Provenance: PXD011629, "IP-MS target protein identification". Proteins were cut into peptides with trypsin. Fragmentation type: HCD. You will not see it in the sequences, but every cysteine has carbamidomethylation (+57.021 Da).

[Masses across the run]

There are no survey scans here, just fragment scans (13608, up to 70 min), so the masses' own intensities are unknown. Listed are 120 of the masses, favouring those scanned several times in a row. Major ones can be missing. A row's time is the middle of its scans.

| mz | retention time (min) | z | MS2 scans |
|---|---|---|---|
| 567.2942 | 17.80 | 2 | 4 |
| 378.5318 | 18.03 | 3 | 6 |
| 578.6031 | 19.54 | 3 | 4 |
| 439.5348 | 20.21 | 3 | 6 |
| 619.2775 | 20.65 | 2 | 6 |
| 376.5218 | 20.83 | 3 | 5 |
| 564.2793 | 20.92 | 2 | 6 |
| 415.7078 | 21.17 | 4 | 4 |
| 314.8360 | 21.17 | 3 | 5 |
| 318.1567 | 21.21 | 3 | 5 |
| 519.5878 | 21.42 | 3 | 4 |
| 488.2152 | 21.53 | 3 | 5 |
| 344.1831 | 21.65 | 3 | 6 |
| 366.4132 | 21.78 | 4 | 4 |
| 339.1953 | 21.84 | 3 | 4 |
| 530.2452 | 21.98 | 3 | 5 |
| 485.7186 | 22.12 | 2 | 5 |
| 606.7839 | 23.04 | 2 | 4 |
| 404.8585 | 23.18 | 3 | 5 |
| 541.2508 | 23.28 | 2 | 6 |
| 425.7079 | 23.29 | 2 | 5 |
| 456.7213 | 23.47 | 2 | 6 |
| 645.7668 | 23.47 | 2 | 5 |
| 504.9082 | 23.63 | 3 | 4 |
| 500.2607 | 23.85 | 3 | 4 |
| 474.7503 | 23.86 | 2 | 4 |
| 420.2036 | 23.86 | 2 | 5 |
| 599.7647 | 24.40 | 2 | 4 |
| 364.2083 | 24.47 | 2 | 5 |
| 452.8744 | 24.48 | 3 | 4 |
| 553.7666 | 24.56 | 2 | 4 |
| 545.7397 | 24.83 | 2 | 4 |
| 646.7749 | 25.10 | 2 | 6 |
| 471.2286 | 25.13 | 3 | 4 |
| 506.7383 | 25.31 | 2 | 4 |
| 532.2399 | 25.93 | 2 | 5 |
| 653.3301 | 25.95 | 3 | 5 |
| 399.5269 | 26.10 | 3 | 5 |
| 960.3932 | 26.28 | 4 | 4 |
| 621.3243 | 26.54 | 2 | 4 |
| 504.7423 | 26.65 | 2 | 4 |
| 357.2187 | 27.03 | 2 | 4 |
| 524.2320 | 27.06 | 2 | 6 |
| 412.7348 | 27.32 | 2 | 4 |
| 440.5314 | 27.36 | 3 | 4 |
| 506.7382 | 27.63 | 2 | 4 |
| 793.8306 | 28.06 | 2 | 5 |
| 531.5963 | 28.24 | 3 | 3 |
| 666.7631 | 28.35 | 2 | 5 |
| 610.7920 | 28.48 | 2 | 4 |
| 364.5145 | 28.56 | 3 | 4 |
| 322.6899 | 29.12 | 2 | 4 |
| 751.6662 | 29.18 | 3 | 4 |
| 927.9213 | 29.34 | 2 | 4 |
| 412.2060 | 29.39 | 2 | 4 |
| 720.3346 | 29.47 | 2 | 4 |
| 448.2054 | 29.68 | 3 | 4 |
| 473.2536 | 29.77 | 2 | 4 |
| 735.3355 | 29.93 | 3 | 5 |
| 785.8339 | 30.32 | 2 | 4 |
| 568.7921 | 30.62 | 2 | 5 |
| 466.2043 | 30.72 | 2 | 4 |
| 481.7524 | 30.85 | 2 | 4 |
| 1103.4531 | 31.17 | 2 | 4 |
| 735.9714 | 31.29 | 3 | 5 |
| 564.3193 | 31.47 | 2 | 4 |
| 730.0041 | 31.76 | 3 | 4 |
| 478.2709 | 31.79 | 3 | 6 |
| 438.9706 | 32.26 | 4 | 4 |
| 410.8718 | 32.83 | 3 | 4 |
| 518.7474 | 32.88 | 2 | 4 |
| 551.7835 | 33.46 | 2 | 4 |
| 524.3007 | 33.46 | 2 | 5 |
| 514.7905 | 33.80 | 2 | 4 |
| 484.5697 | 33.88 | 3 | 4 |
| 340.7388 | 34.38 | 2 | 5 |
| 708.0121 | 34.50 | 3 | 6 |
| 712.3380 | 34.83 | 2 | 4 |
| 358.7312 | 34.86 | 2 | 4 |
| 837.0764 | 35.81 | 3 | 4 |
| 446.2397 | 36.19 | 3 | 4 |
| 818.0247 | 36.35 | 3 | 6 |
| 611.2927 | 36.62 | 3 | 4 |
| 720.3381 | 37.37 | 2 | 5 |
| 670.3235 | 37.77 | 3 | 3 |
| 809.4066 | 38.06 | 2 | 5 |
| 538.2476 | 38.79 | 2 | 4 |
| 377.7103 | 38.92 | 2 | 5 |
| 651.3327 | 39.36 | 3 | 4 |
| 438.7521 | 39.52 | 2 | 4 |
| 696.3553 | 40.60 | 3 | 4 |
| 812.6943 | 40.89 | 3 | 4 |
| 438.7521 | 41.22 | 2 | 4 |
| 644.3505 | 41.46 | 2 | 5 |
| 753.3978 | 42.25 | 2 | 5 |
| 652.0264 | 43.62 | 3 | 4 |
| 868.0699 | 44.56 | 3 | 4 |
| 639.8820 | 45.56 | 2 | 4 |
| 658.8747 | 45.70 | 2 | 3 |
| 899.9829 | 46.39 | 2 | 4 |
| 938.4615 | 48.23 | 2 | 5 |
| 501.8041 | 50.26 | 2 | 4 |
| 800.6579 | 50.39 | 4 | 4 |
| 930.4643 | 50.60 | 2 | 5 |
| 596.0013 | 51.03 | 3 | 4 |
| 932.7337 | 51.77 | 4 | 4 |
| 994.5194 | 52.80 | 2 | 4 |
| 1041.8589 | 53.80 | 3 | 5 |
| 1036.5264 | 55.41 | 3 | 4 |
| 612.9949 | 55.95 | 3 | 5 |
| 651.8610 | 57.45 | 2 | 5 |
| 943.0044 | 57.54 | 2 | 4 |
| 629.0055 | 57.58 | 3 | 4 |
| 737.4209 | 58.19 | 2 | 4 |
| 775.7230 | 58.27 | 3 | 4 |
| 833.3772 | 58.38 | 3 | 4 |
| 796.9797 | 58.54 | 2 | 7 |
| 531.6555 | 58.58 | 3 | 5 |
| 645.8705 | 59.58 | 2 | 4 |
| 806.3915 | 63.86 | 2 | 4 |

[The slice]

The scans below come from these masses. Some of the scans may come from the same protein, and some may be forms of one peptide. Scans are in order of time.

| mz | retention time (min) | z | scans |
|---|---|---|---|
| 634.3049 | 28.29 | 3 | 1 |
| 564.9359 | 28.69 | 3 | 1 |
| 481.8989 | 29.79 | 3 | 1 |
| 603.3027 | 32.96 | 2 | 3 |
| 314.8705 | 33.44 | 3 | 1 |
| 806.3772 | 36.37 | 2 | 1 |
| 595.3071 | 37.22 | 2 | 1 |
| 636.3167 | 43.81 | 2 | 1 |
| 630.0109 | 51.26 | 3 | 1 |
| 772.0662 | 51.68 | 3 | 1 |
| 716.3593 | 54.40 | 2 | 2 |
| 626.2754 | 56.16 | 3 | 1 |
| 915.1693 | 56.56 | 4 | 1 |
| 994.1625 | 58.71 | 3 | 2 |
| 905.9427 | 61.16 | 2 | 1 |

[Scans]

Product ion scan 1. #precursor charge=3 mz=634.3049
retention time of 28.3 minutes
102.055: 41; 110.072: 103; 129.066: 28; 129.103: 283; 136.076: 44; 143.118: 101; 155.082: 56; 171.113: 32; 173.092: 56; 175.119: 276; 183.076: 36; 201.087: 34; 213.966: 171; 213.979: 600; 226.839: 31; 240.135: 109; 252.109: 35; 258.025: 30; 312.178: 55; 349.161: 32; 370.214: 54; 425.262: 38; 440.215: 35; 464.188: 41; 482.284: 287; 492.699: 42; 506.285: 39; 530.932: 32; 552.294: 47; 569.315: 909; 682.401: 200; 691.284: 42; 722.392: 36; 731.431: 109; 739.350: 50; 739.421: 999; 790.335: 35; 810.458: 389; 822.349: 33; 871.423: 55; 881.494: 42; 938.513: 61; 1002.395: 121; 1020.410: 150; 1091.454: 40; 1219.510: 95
Fragment ions: 175.12 -> y1 +R; 312.18 -> y2 +H; 425.26 -> y3 +L; 482.28 -> y4 +G; 569.32 -> y5 +S; 682.40 -> y6 +L; 739.42 -> y7 +G; 370.21 -> y7(2+); 810.46 -> y8 +A; 881.49 -> y9 +A; 938.51 -> y10 +G; 201.09 -> b2 +EA; 1020.41 -> b10; 1091.45 -> b11 +A; 1219.51 -> b13 +AG; 552.29 -> y5-NH3; 722.39 -> y7-NH3; 183.08 -> b2-H2O; 440.22 -> b4-H2O; 1002.40 -> b10-H2O; 102.06 -> a1; 173.09 -> a2; 129.07 -> GA internal; 143.12 -> GL-CO internal; 171.11 -> GL internal; 110.07 -> imm(H)
Proposed peptide: EAEKSEDSSGAAGLSGLHR
Chance of being right: 0.99

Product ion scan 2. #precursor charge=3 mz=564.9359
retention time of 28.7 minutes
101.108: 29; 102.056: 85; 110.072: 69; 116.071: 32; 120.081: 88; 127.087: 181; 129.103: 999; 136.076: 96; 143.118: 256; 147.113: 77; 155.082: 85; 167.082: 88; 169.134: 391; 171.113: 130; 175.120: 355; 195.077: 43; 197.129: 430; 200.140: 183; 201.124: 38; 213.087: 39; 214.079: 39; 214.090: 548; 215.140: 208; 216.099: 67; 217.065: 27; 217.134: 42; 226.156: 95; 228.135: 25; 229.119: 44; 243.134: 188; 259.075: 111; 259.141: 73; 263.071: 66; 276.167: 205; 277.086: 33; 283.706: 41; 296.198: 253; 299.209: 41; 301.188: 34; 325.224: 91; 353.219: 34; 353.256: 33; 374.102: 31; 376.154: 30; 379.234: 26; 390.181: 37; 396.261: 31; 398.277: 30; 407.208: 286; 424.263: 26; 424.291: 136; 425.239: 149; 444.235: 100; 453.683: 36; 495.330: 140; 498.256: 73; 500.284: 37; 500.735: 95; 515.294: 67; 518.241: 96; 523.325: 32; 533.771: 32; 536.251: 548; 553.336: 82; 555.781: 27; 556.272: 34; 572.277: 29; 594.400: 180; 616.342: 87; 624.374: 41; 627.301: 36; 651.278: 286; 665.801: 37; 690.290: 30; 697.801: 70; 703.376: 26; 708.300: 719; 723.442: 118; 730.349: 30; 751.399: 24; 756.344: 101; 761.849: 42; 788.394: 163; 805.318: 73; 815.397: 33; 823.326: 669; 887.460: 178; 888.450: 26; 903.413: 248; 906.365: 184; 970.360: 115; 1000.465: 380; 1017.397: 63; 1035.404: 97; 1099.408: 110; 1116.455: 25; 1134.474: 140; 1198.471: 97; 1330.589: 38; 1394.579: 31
Fragment ions: 175.12 -> y1 +R; 276.17 -> y2 +T; 407.21 -> y3 +M; 536.25 -> y4 +E; 651.28 -> y5 +D; 708.30 -> y6 +G; 823.33 -> y7 +D; 970.36 -> y8 +M[+15.9949]; 1099.41 -> y9 +E; 1198.47 -> y10 +V; 697.80 -> y12(2+) +PV; 761.85 -> y13(2+) +K; 171.11 -> b2 +VA; 299.21 -> b3 +K; 396.26 -> b4 +P; 495.33 -> b5 +V; 594.40 -> b6 +V; 723.44 -> b7 +E; 259.14 -> y2-NH3; 390.18 -> y3-NH3; 518.24 -> y4-H2O; 690.29 -> y6-H2O; 805.32 -> y7-H2O; 906.37 -> y8-CH4SO; 1035.40 -> y9-CH4SO; 1134.47 -> y10-CH4SO; 1330.59 -> y12-CH4SO; 665.80 -> y12-CH4SO(2+); 379.23 -> b4-NH3; 353.22 -> b7-H2O(2+); 143.12 -> a2; 296.20 -> PVV internal; 325.22 -> KPV internal; 376.15 -> VEM[+15.9949] internal; 424.29 -> KPVV internal; 425.24 -> PVVE internal; 572.28 -> PVVEM[+15.9949] internal; 101.11 -> imm(K); 102.06 -> imm(E)
Proposed peptide: VAKPVVEM[+15.9949]DGDEMTR
Chance of being right: 0.99

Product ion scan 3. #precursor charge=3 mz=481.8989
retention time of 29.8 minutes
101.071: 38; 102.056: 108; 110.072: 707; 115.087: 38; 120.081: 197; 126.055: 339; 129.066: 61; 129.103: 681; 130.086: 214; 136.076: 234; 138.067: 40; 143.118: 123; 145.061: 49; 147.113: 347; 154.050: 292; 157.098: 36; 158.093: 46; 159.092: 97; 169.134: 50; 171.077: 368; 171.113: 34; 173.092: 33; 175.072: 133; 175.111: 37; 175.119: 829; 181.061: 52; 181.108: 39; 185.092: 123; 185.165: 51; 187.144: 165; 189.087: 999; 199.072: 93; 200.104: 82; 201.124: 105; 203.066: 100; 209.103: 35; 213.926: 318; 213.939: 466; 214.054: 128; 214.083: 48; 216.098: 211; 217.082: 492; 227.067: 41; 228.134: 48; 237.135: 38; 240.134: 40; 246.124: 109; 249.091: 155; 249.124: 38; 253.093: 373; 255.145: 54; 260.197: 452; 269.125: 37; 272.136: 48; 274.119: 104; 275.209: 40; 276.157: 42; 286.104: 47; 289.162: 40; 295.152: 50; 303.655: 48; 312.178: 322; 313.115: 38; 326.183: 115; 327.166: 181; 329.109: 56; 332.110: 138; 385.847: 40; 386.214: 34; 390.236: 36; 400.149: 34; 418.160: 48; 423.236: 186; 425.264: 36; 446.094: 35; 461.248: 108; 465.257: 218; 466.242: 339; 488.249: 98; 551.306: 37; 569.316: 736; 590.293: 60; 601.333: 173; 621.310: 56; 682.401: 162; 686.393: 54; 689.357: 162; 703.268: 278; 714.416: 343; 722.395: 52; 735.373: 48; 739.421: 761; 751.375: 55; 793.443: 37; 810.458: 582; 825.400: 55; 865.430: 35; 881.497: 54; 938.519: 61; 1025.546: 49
Compared with scan 1, the neutral mass is about 457.22 Da lighter. Recurring here: scan 1's y2, y3, y5, y6, y7, y8, y9 and y10.
Fragment ions: 175.12 -> y1 +R; 312.18 -> y2 +H; 425.26 -> y3 +L; 569.32 -> y5 +SG; 682.40 -> y6 +L; 739.42 -> y7 +G; 810.46 -> y8 +A; 881.50 -> y9 +A; 938.52 -> y10 +G; 1025.55 -> y11 +S; 217.08 -> b2 +SE; 332.11 -> b3 +D; 158.09 -> y1-NH3; 295.15 -> y2-NH3; 465.26 -> y4-NH3; 551.31 -> y5-H2O; 276.16 -> y5-H2O(2+); 722.40 -> y7-NH3; 461.25 -> y10-NH3(2+); 199.07 -> b2-H2O; 189.09 -> a2; 101.07 -> GA-CO internal; 129.07 -> GA internal; 143.12 -> GL-CO internal; 145.06 -> SG internal; 171.11 -> GL internal; 175.07 -> SS internal; 200.10 -> GAA internal; 201.12 -> LS internal; 203.07 -> DS internal; 216.10 -> SGA internal; 102.06 -> imm(E); 110.07 -> imm(H)
Proposed peptide: SEDSSGAAGLSGLHR
Chance of being right: 0.99

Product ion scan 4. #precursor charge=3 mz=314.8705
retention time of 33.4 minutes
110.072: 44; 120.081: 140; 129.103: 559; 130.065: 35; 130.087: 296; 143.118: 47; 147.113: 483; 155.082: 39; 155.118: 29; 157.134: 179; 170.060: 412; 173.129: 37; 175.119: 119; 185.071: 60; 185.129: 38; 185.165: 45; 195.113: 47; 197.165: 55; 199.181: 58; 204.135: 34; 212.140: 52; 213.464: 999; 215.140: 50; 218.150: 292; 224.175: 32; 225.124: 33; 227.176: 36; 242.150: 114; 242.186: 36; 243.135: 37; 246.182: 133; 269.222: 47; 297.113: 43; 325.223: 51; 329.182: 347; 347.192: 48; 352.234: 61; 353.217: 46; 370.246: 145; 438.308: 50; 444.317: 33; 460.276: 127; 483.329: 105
Fragment ions: 147.11 -> y1 +K; 218.15 -> y2 +A; 347.19 -> y3 +E; 460.28 -> y4 +L; 242.19 -> b2 +KI; 370.25 -> b3 +Q; 483.33 -> b4 +L; 129.10 -> y1-H2O; 130.09 -> y1-NH3; 329.18 -> y3-H2O; 224.18 -> b2-H2O; 352.23 -> b3-H2O; 353.22 -> b3-NH3
Proposed peptide: KIQLLEAK
Chance of being right: 0.99

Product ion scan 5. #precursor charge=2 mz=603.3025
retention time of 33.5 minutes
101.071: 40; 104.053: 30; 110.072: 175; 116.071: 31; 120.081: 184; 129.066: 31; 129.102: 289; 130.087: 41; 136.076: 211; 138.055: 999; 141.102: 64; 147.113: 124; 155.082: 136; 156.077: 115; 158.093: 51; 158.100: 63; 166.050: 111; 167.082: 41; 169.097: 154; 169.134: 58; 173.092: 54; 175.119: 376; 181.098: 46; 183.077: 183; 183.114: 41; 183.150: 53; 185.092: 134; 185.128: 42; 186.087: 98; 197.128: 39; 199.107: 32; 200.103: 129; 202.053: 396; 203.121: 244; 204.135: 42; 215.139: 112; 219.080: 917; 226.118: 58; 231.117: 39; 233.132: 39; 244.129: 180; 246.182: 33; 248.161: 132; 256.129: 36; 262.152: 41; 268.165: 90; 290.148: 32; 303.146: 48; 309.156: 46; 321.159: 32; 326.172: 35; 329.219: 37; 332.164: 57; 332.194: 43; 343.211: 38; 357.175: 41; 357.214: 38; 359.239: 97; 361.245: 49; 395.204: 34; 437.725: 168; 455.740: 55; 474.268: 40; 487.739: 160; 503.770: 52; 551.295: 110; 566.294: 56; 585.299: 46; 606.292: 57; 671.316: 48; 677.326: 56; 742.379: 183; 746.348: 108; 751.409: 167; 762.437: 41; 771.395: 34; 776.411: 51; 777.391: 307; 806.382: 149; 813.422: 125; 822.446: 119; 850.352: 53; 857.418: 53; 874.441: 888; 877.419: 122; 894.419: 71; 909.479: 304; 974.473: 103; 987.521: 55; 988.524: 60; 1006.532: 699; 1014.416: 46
Fragment ions: 147.11 -> y1 +K; 204.14 -> y2 +G; 332.19 -> y3 +Q; 566.29 -> y5 +SF; 777.39 -> y7 +PN; 874.44 -> y8 +P; 437.73 -> y8(2+); 987.52 -> y9 +L; 219.08 -> b2 +AM[+15.9949]; 332.16 -> b3 +L; 129.10 -> y1-H2O; 130.09 -> y1-NH3; 857.42 -> y8-NH3; 155.08 -> b2-CH4SO; 268.17 -> b3-CH4SO; 309.16 -> PPN internal; 671.32 -> PPNSFQ internal; 101.07 -> imm(Q); 104.05 -> imm(M); 120.08 -> imm(F); 988.52 -> y9 isotope
Proposed peptide: AM[+15.9949]LPPNSFQGK
Chance of being right: 0.99
Looks chimeric with: AQPSASLGVGYR [z=2] - 175.12 -> y1; 200.10 -> b2; 395.20 -> y3; 551.30 -> y5; 751.41 -> y7; 822.45 -> y8; 909.48 -> y9; 1006.53 -> y10

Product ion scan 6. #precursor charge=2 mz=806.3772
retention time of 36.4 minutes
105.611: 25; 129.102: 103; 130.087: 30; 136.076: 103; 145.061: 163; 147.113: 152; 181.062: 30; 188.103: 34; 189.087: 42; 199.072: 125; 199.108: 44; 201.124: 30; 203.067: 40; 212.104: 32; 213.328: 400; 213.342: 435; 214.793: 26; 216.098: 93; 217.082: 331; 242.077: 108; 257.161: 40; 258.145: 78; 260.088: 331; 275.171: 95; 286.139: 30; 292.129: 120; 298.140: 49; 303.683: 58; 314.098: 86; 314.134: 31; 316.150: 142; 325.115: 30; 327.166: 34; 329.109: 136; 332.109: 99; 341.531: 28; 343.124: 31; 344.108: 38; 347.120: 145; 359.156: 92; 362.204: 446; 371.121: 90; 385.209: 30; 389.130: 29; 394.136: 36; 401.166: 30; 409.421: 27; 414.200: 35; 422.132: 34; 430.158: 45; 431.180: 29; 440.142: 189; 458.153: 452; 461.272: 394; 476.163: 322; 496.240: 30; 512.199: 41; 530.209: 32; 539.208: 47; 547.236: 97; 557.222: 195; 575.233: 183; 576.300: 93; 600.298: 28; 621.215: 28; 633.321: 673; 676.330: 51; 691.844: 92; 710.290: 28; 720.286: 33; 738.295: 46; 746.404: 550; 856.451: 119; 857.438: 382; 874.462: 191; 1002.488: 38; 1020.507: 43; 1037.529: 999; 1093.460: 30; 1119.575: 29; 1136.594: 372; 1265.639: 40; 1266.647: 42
Fragment ions: 147.11 -> y1 +K; 275.17 -> y2 +Q; 362.20 -> y3 +S; 461.27 -> y4 +V; 576.30 -> y5 +D; 633.32 -> y6 +G; 746.40 -> y7 +L; 874.46 -> y8 +Q; 1037.53 -> y9 +Y; 1136.59 -> y10 +V; 1265.64 -> y11 +E; 145.06 -> b2 +SG; 260.09 -> b3 +D; 347.12 -> b4 +S; 476.16 -> b5 +E; 575.23 -> b6 +V; 738.30 -> b7 +Y; 129.10 -> y1-H2O; 130.09 -> y1-NH3; 257.16 -> y2-H2O; 258.15 -> y2-NH3; 856.45 -> y8-H2O; 857.44 -> y8-NH3; 1020.51 -> y9-NH3; 1119.58 -> y10-NH3; 242.08 -> b3-H2O; 329.11 -> b4-H2O; 458.15 -> b5-H2O; 557.22 -> b6-H2O; 720.29 -> b7-H2O; 547.24 -> a6; 188.10 -> SQ-CO internal; 189.09 -> SE-CO internal; 199.07 -> SE-H2O internal; 203.07 -> DS internal; 216.10 -> SQ internal; 217.08 -> SE internal; 286.14 -> LGD internal; 292.13 -> YQ internal; 298.14 -> SEV-H2O internal; 314.10 -> DSE-H2O internal; 316.15 -> SEV internal; 332.11 -> DSE internal; 359.16 -> GDVS internal; 385.21 -> LGDV internal; 389.13 -> GDSE internal; 414.20 -> QLGD internal; 431.18 -> DSEV internal; 136.08 -> imm(Y); 1266.65 -> y11 isotope
Proposed peptide: SGDSEVYQLGDVSQK
Chance of being right: 0.99

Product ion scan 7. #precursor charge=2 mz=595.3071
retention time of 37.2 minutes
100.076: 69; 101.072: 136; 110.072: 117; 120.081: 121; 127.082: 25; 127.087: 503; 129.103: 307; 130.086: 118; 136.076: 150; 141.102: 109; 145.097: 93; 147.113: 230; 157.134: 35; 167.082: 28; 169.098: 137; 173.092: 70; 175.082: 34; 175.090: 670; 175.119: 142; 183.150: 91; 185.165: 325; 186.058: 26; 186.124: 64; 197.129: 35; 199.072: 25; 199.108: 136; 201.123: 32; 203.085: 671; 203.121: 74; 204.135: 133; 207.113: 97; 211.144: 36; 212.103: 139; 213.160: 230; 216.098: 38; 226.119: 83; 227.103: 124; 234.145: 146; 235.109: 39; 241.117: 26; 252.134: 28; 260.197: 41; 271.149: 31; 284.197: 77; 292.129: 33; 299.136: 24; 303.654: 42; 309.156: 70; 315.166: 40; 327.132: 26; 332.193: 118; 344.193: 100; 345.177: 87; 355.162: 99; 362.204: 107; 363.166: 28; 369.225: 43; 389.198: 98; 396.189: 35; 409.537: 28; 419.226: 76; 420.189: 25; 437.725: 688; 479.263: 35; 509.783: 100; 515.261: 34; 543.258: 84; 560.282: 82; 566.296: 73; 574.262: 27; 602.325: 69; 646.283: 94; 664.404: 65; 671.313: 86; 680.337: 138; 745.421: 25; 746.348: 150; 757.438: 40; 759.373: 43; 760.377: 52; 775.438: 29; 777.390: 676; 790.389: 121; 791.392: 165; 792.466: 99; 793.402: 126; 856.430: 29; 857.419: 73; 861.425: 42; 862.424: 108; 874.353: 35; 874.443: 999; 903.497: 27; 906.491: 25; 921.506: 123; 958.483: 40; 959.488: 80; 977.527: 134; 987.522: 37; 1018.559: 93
Compared with scan 5, this peptide measures about 15.99 Da lighter. Recurring here: scan 5's y1, y2, y3, y5, y7, y8, y8(2+) and y9. Moved by the same mass: that scan's b2 to 203.09.
Fragment ions: 147.11 -> y1 +K; 204.14 -> y2 +G; 332.19 -> y3 +Q; 479.26 -> y4 +F; 566.30 -> y5 +S; 680.34 -> y6 +N; 777.39 -> y7 +P; 389.20 -> y7(2+); 874.44 -> y8 +P; 437.73 -> y8(2+); 987.52 -> y9 +L; 203.09 -> b2 +AM; 129.10 -> y1-H2O; 130.09 -> y1-NH3; 186.12 -> y2-H2O; 315.17 -> y3-NH3; 759.37 -> y7-H2O; 856.43 -> y8-H2O; 857.42 -> y8-NH3; 175.09 -> a2; 183.15 -> LP-CO internal; 207.11 -> SF-CO internal; 211.14 -> LP internal; 212.10 -> PN internal; 235.11 -> SF internal; 299.14 -> PNS internal; 309.16 -> PPN internal; 363.17 -> SFQ internal; 396.19 -> PPNS internal; 420.19 -> SFQG internal; 543.26 -> PPNSF internal; 574.26 -> PNSFQ internal; 671.31 -> PPNSFQ internal; 101.07 -> imm(Q); 120.08 -> imm(F)
Proposed peptide: AMLPPNSFQGK
Chance of being right: 0.99

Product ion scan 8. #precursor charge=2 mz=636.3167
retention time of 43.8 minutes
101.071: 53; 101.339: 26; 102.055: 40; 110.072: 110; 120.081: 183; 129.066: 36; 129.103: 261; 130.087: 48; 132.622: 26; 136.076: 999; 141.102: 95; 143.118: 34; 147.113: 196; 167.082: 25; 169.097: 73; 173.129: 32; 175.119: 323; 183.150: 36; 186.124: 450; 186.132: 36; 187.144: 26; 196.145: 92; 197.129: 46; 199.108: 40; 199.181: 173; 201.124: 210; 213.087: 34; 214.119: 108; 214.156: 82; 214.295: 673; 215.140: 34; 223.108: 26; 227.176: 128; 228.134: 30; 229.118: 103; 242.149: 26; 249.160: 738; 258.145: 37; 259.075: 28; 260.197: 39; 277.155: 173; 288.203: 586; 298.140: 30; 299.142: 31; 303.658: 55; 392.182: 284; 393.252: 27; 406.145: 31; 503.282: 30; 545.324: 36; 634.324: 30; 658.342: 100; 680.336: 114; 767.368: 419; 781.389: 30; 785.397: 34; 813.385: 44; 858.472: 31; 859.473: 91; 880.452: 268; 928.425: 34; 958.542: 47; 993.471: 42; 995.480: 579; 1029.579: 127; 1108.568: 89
Fragment ions: 175.12 -> y1 +R; 288.20 -> y2 +I; 680.34 -> y5 +YND; 767.37 -> y6 +S; 880.45 -> y7 +L; 995.48 -> y8 +D; 1108.57 -> y9 +L; 277.16 -> b2 +YL; 392.18 -> b3 +D; 249.16 -> a2; 173.13 -> LS-CO internal; 201.12 -> LS internal; 229.12 -> LD internal; 136.08 -> imm(Y)
Proposed peptide: YLDLSYNDIR
Chance of being right: 0.99

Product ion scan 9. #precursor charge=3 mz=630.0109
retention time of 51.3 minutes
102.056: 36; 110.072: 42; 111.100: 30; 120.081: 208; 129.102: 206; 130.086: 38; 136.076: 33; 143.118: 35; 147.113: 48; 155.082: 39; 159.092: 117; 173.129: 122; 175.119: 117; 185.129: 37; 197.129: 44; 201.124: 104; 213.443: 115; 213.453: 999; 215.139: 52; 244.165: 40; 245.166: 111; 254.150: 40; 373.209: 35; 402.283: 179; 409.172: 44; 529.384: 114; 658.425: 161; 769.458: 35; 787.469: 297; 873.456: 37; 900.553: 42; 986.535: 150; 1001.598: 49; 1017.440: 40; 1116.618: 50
Fragment ions: 147.11 -> y1 +K; 529.38 -> y4 +LIR; 658.43 -> y5 +E; 787.47 -> y6 +E; 900.55 -> y7 +I; 1001.60 -> y8 +T; 1116.62 -> y9 +D; 201.12 -> b2 +VT; 129.10 -> y1-H2O; 130.09 -> y1-NH3; 769.46 -> y6-H2O; 173.13 -> a2; 102.06 -> imm(E); 159.09 -> imm(W)
Proposed peptide: VTKEQWDTIEELIRK
Chance of being right: 0.99

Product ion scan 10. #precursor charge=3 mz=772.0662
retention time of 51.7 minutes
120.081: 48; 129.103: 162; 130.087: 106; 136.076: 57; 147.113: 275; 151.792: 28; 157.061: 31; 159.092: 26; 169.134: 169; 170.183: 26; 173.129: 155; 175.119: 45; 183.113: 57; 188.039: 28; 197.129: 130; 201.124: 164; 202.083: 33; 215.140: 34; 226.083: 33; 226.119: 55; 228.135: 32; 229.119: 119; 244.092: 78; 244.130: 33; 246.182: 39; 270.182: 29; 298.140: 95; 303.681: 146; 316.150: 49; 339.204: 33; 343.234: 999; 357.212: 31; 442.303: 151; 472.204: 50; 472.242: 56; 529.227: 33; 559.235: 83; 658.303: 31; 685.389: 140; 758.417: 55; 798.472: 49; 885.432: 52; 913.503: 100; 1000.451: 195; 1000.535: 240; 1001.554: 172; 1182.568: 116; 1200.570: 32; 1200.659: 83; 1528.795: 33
Fragment ions: no ion series assigned
Proposed peptide: none found

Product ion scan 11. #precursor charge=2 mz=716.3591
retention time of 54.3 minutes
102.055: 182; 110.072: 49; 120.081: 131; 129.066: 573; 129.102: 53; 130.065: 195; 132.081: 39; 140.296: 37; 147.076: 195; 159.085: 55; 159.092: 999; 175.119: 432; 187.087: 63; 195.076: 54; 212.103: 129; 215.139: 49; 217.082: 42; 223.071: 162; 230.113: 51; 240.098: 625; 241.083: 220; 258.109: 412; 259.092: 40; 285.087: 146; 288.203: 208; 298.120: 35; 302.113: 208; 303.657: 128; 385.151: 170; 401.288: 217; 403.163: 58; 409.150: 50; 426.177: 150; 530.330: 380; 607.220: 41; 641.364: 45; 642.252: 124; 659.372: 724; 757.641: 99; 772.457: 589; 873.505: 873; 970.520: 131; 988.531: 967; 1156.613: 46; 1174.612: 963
Fragment ions: 175.12 -> y1 +R; 288.20 -> y2 +I; 401.29 -> y3 +L; 530.33 -> y4 +E; 659.37 -> y5 +E; 772.46 -> y6 +I; 873.51 -> y7 +T; 988.53 -> y8 +D; 1174.61 -> y9 +W; 258.11 -> b2 +EQ; 641.36 -> y5-H2O; 970.52 -> y8-H2O; 240.10 -> b2-H2O; 241.08 -> b2-NH3; 426.18 -> b3-H2O; 642.25 -> b5-H2O; 102.06 -> a1; 230.11 -> a2; 215.14 -> TI internal; 217.08 -> DT internal; 259.09 -> EE internal; 302.11 -> WD internal; 385.15 -> WDT-H2O internal; 403.16 -> WDT internal; 159.09 -> imm(W)
Proposed peptide: EQWDTIEELIR
Chance of being right: 0.99

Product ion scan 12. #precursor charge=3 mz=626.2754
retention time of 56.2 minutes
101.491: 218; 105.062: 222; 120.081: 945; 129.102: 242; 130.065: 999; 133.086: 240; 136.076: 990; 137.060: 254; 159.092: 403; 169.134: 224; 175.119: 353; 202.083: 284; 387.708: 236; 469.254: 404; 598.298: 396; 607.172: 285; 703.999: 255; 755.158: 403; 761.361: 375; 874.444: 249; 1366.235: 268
Fragment ions: no ion series assigned
Proposed peptide: no peptide assigned

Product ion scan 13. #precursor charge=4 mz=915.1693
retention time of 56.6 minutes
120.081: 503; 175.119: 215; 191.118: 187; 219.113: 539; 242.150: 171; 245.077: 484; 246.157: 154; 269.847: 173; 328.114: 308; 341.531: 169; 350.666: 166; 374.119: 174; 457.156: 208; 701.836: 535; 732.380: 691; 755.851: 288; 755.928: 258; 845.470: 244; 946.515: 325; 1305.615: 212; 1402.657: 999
Fragment ions: 175.12 -> y1 +R; 246.16 -> y2 +A; 732.38 -> y6; 845.47 -> y7 +L; 946.52 -> y8 +T; 1305.62 -> y11 +DDE; 1402.66 -> y12 +P; 701.84 -> y12(2+); 219.11 -> b2 +AF; 191.12 -> a2; 242.15 -> LQ internal; 245.08 -> ED internal; 328.11 -> PDD internal; 374.12 -> EED internal; 457.16 -> PDDE internal; 120.08 -> imm(F)
Proposed peptide: AFLQAILEHEEQNMEEDEVPDDETLNQMIAR
Chance of being right: 0.55
Lower-ranked matches: AFLQAILEHEEENEEEDEVPDDETLNQMIAR isolated at M+1, 0.35
Another sequence also explains some of the peaks.

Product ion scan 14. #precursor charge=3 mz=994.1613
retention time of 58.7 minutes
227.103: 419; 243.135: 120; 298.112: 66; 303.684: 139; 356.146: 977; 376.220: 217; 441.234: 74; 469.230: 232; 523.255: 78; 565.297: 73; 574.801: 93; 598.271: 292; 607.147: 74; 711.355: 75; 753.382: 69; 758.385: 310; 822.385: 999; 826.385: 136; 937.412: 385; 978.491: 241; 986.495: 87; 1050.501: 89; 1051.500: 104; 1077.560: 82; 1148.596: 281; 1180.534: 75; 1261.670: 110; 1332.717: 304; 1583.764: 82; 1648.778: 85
Fragment ions: no ion series assigned
Proposed peptide: no peptide assigned
Some peaks fit a peptide that may have been co-isolated: GPAPELQGVEVALAPEELELDPM[+15.9949]AMTQK [z=3] - 376.22 -> y3; 565.30 -> b6; 822.39 -> y7; 937.41 -> y8; 978.49 -> b10; 1050.50 -> y9; 1077.56 -> b11; 1148.60 -> b12; 1261.67 -> b13; 1332.72 -> b14

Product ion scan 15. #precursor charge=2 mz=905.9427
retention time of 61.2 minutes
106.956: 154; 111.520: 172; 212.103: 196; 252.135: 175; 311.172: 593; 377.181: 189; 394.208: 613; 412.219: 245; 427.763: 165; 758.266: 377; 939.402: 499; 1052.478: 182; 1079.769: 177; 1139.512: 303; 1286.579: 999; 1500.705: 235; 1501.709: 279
Fragment ions: 939.40 -> y7; 1052.48 -> y8 +L; 1139.51 -> y9 +S; 1286.58 -> y10 +F; 1500.71 -> y12 +TI; 212.10 -> b2 +NP; 311.17 -> b3 +V; 412.22 -> b4 +T; 394.21 -> b4-H2O; 1501.71 -> y12 isotope
Proposed peptide: NPVTIFSLATNEMW[+31.9898]R
Chance of being right: 0.50
Lower-ranked matches: NPVTIFSLATNEM[+31.9898]WR, 0.35
The peaks do not settle the modification site.

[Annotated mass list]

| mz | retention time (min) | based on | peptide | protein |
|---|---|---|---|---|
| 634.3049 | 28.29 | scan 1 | EAEKSEDSSGAAGLSGLHR | PBRM1 |
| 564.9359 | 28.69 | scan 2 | VAKPVVEM[+15.9949]DGDEMTR | IDH2 |
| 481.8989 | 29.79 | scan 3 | SEDSSGAAGLSGLHR | PBRM1 |
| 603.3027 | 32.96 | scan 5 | AM[+15.9949]LPPNSFQGK | DECR1 |
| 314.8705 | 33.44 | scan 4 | KIQLLEAK | PBRM1 (or a close relative) |
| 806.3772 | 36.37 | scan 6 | SGDSEVYQLGDVSQK | SSBP1 |
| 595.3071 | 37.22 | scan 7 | AMLPPNSFQGK | DECR1 |
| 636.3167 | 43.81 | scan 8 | YLDLSYNDIR | LRRC8C |
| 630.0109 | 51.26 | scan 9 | VTKEQWDTIEELIRK | DECR1 |
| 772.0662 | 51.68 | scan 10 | unlabelled | - |
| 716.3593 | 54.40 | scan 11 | EQWDTIEELIR | DECR1 |
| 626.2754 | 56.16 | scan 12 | unlabelled | - |
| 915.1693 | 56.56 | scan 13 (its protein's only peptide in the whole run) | AFLQAILEHEEQNMEEDEVPDDETLNQMIAR (uncertain) | smarca2, if the peptide is right (rests on one peptide) |
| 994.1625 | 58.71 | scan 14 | unlabelled | - |
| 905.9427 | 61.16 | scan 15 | NPVTIFSLATNEMW[+31.9898]R (site uncertain) | SSBP1 |

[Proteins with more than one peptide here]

- Scans 1, 3 and 4: 3 peptides of Protein polybromo-1 (PBRM1, Q86U86, Homo sapiens). These scans cover residues 927-945 and 1308-1315 of its 1689 residues. 1 of the peptides could also come from a close relative.
- Scans 5, 7, 9 and 11: 3 peptides of 2,4-dienoyl-CoA reductase [(3E)-enoyl-CoA-producing], mitochondrial (DECR1, Q16698, Homo sapiens). These scans cover residues 50-60 and 317-331 of its 335 residues.
- Scans 6 and 15: 2 peptides of Single-stranded DNA-binding protein, mitochondrial (SSBP1, Q04837, Homo sapiens). These scans cover residues 52-81 of its 148 residues.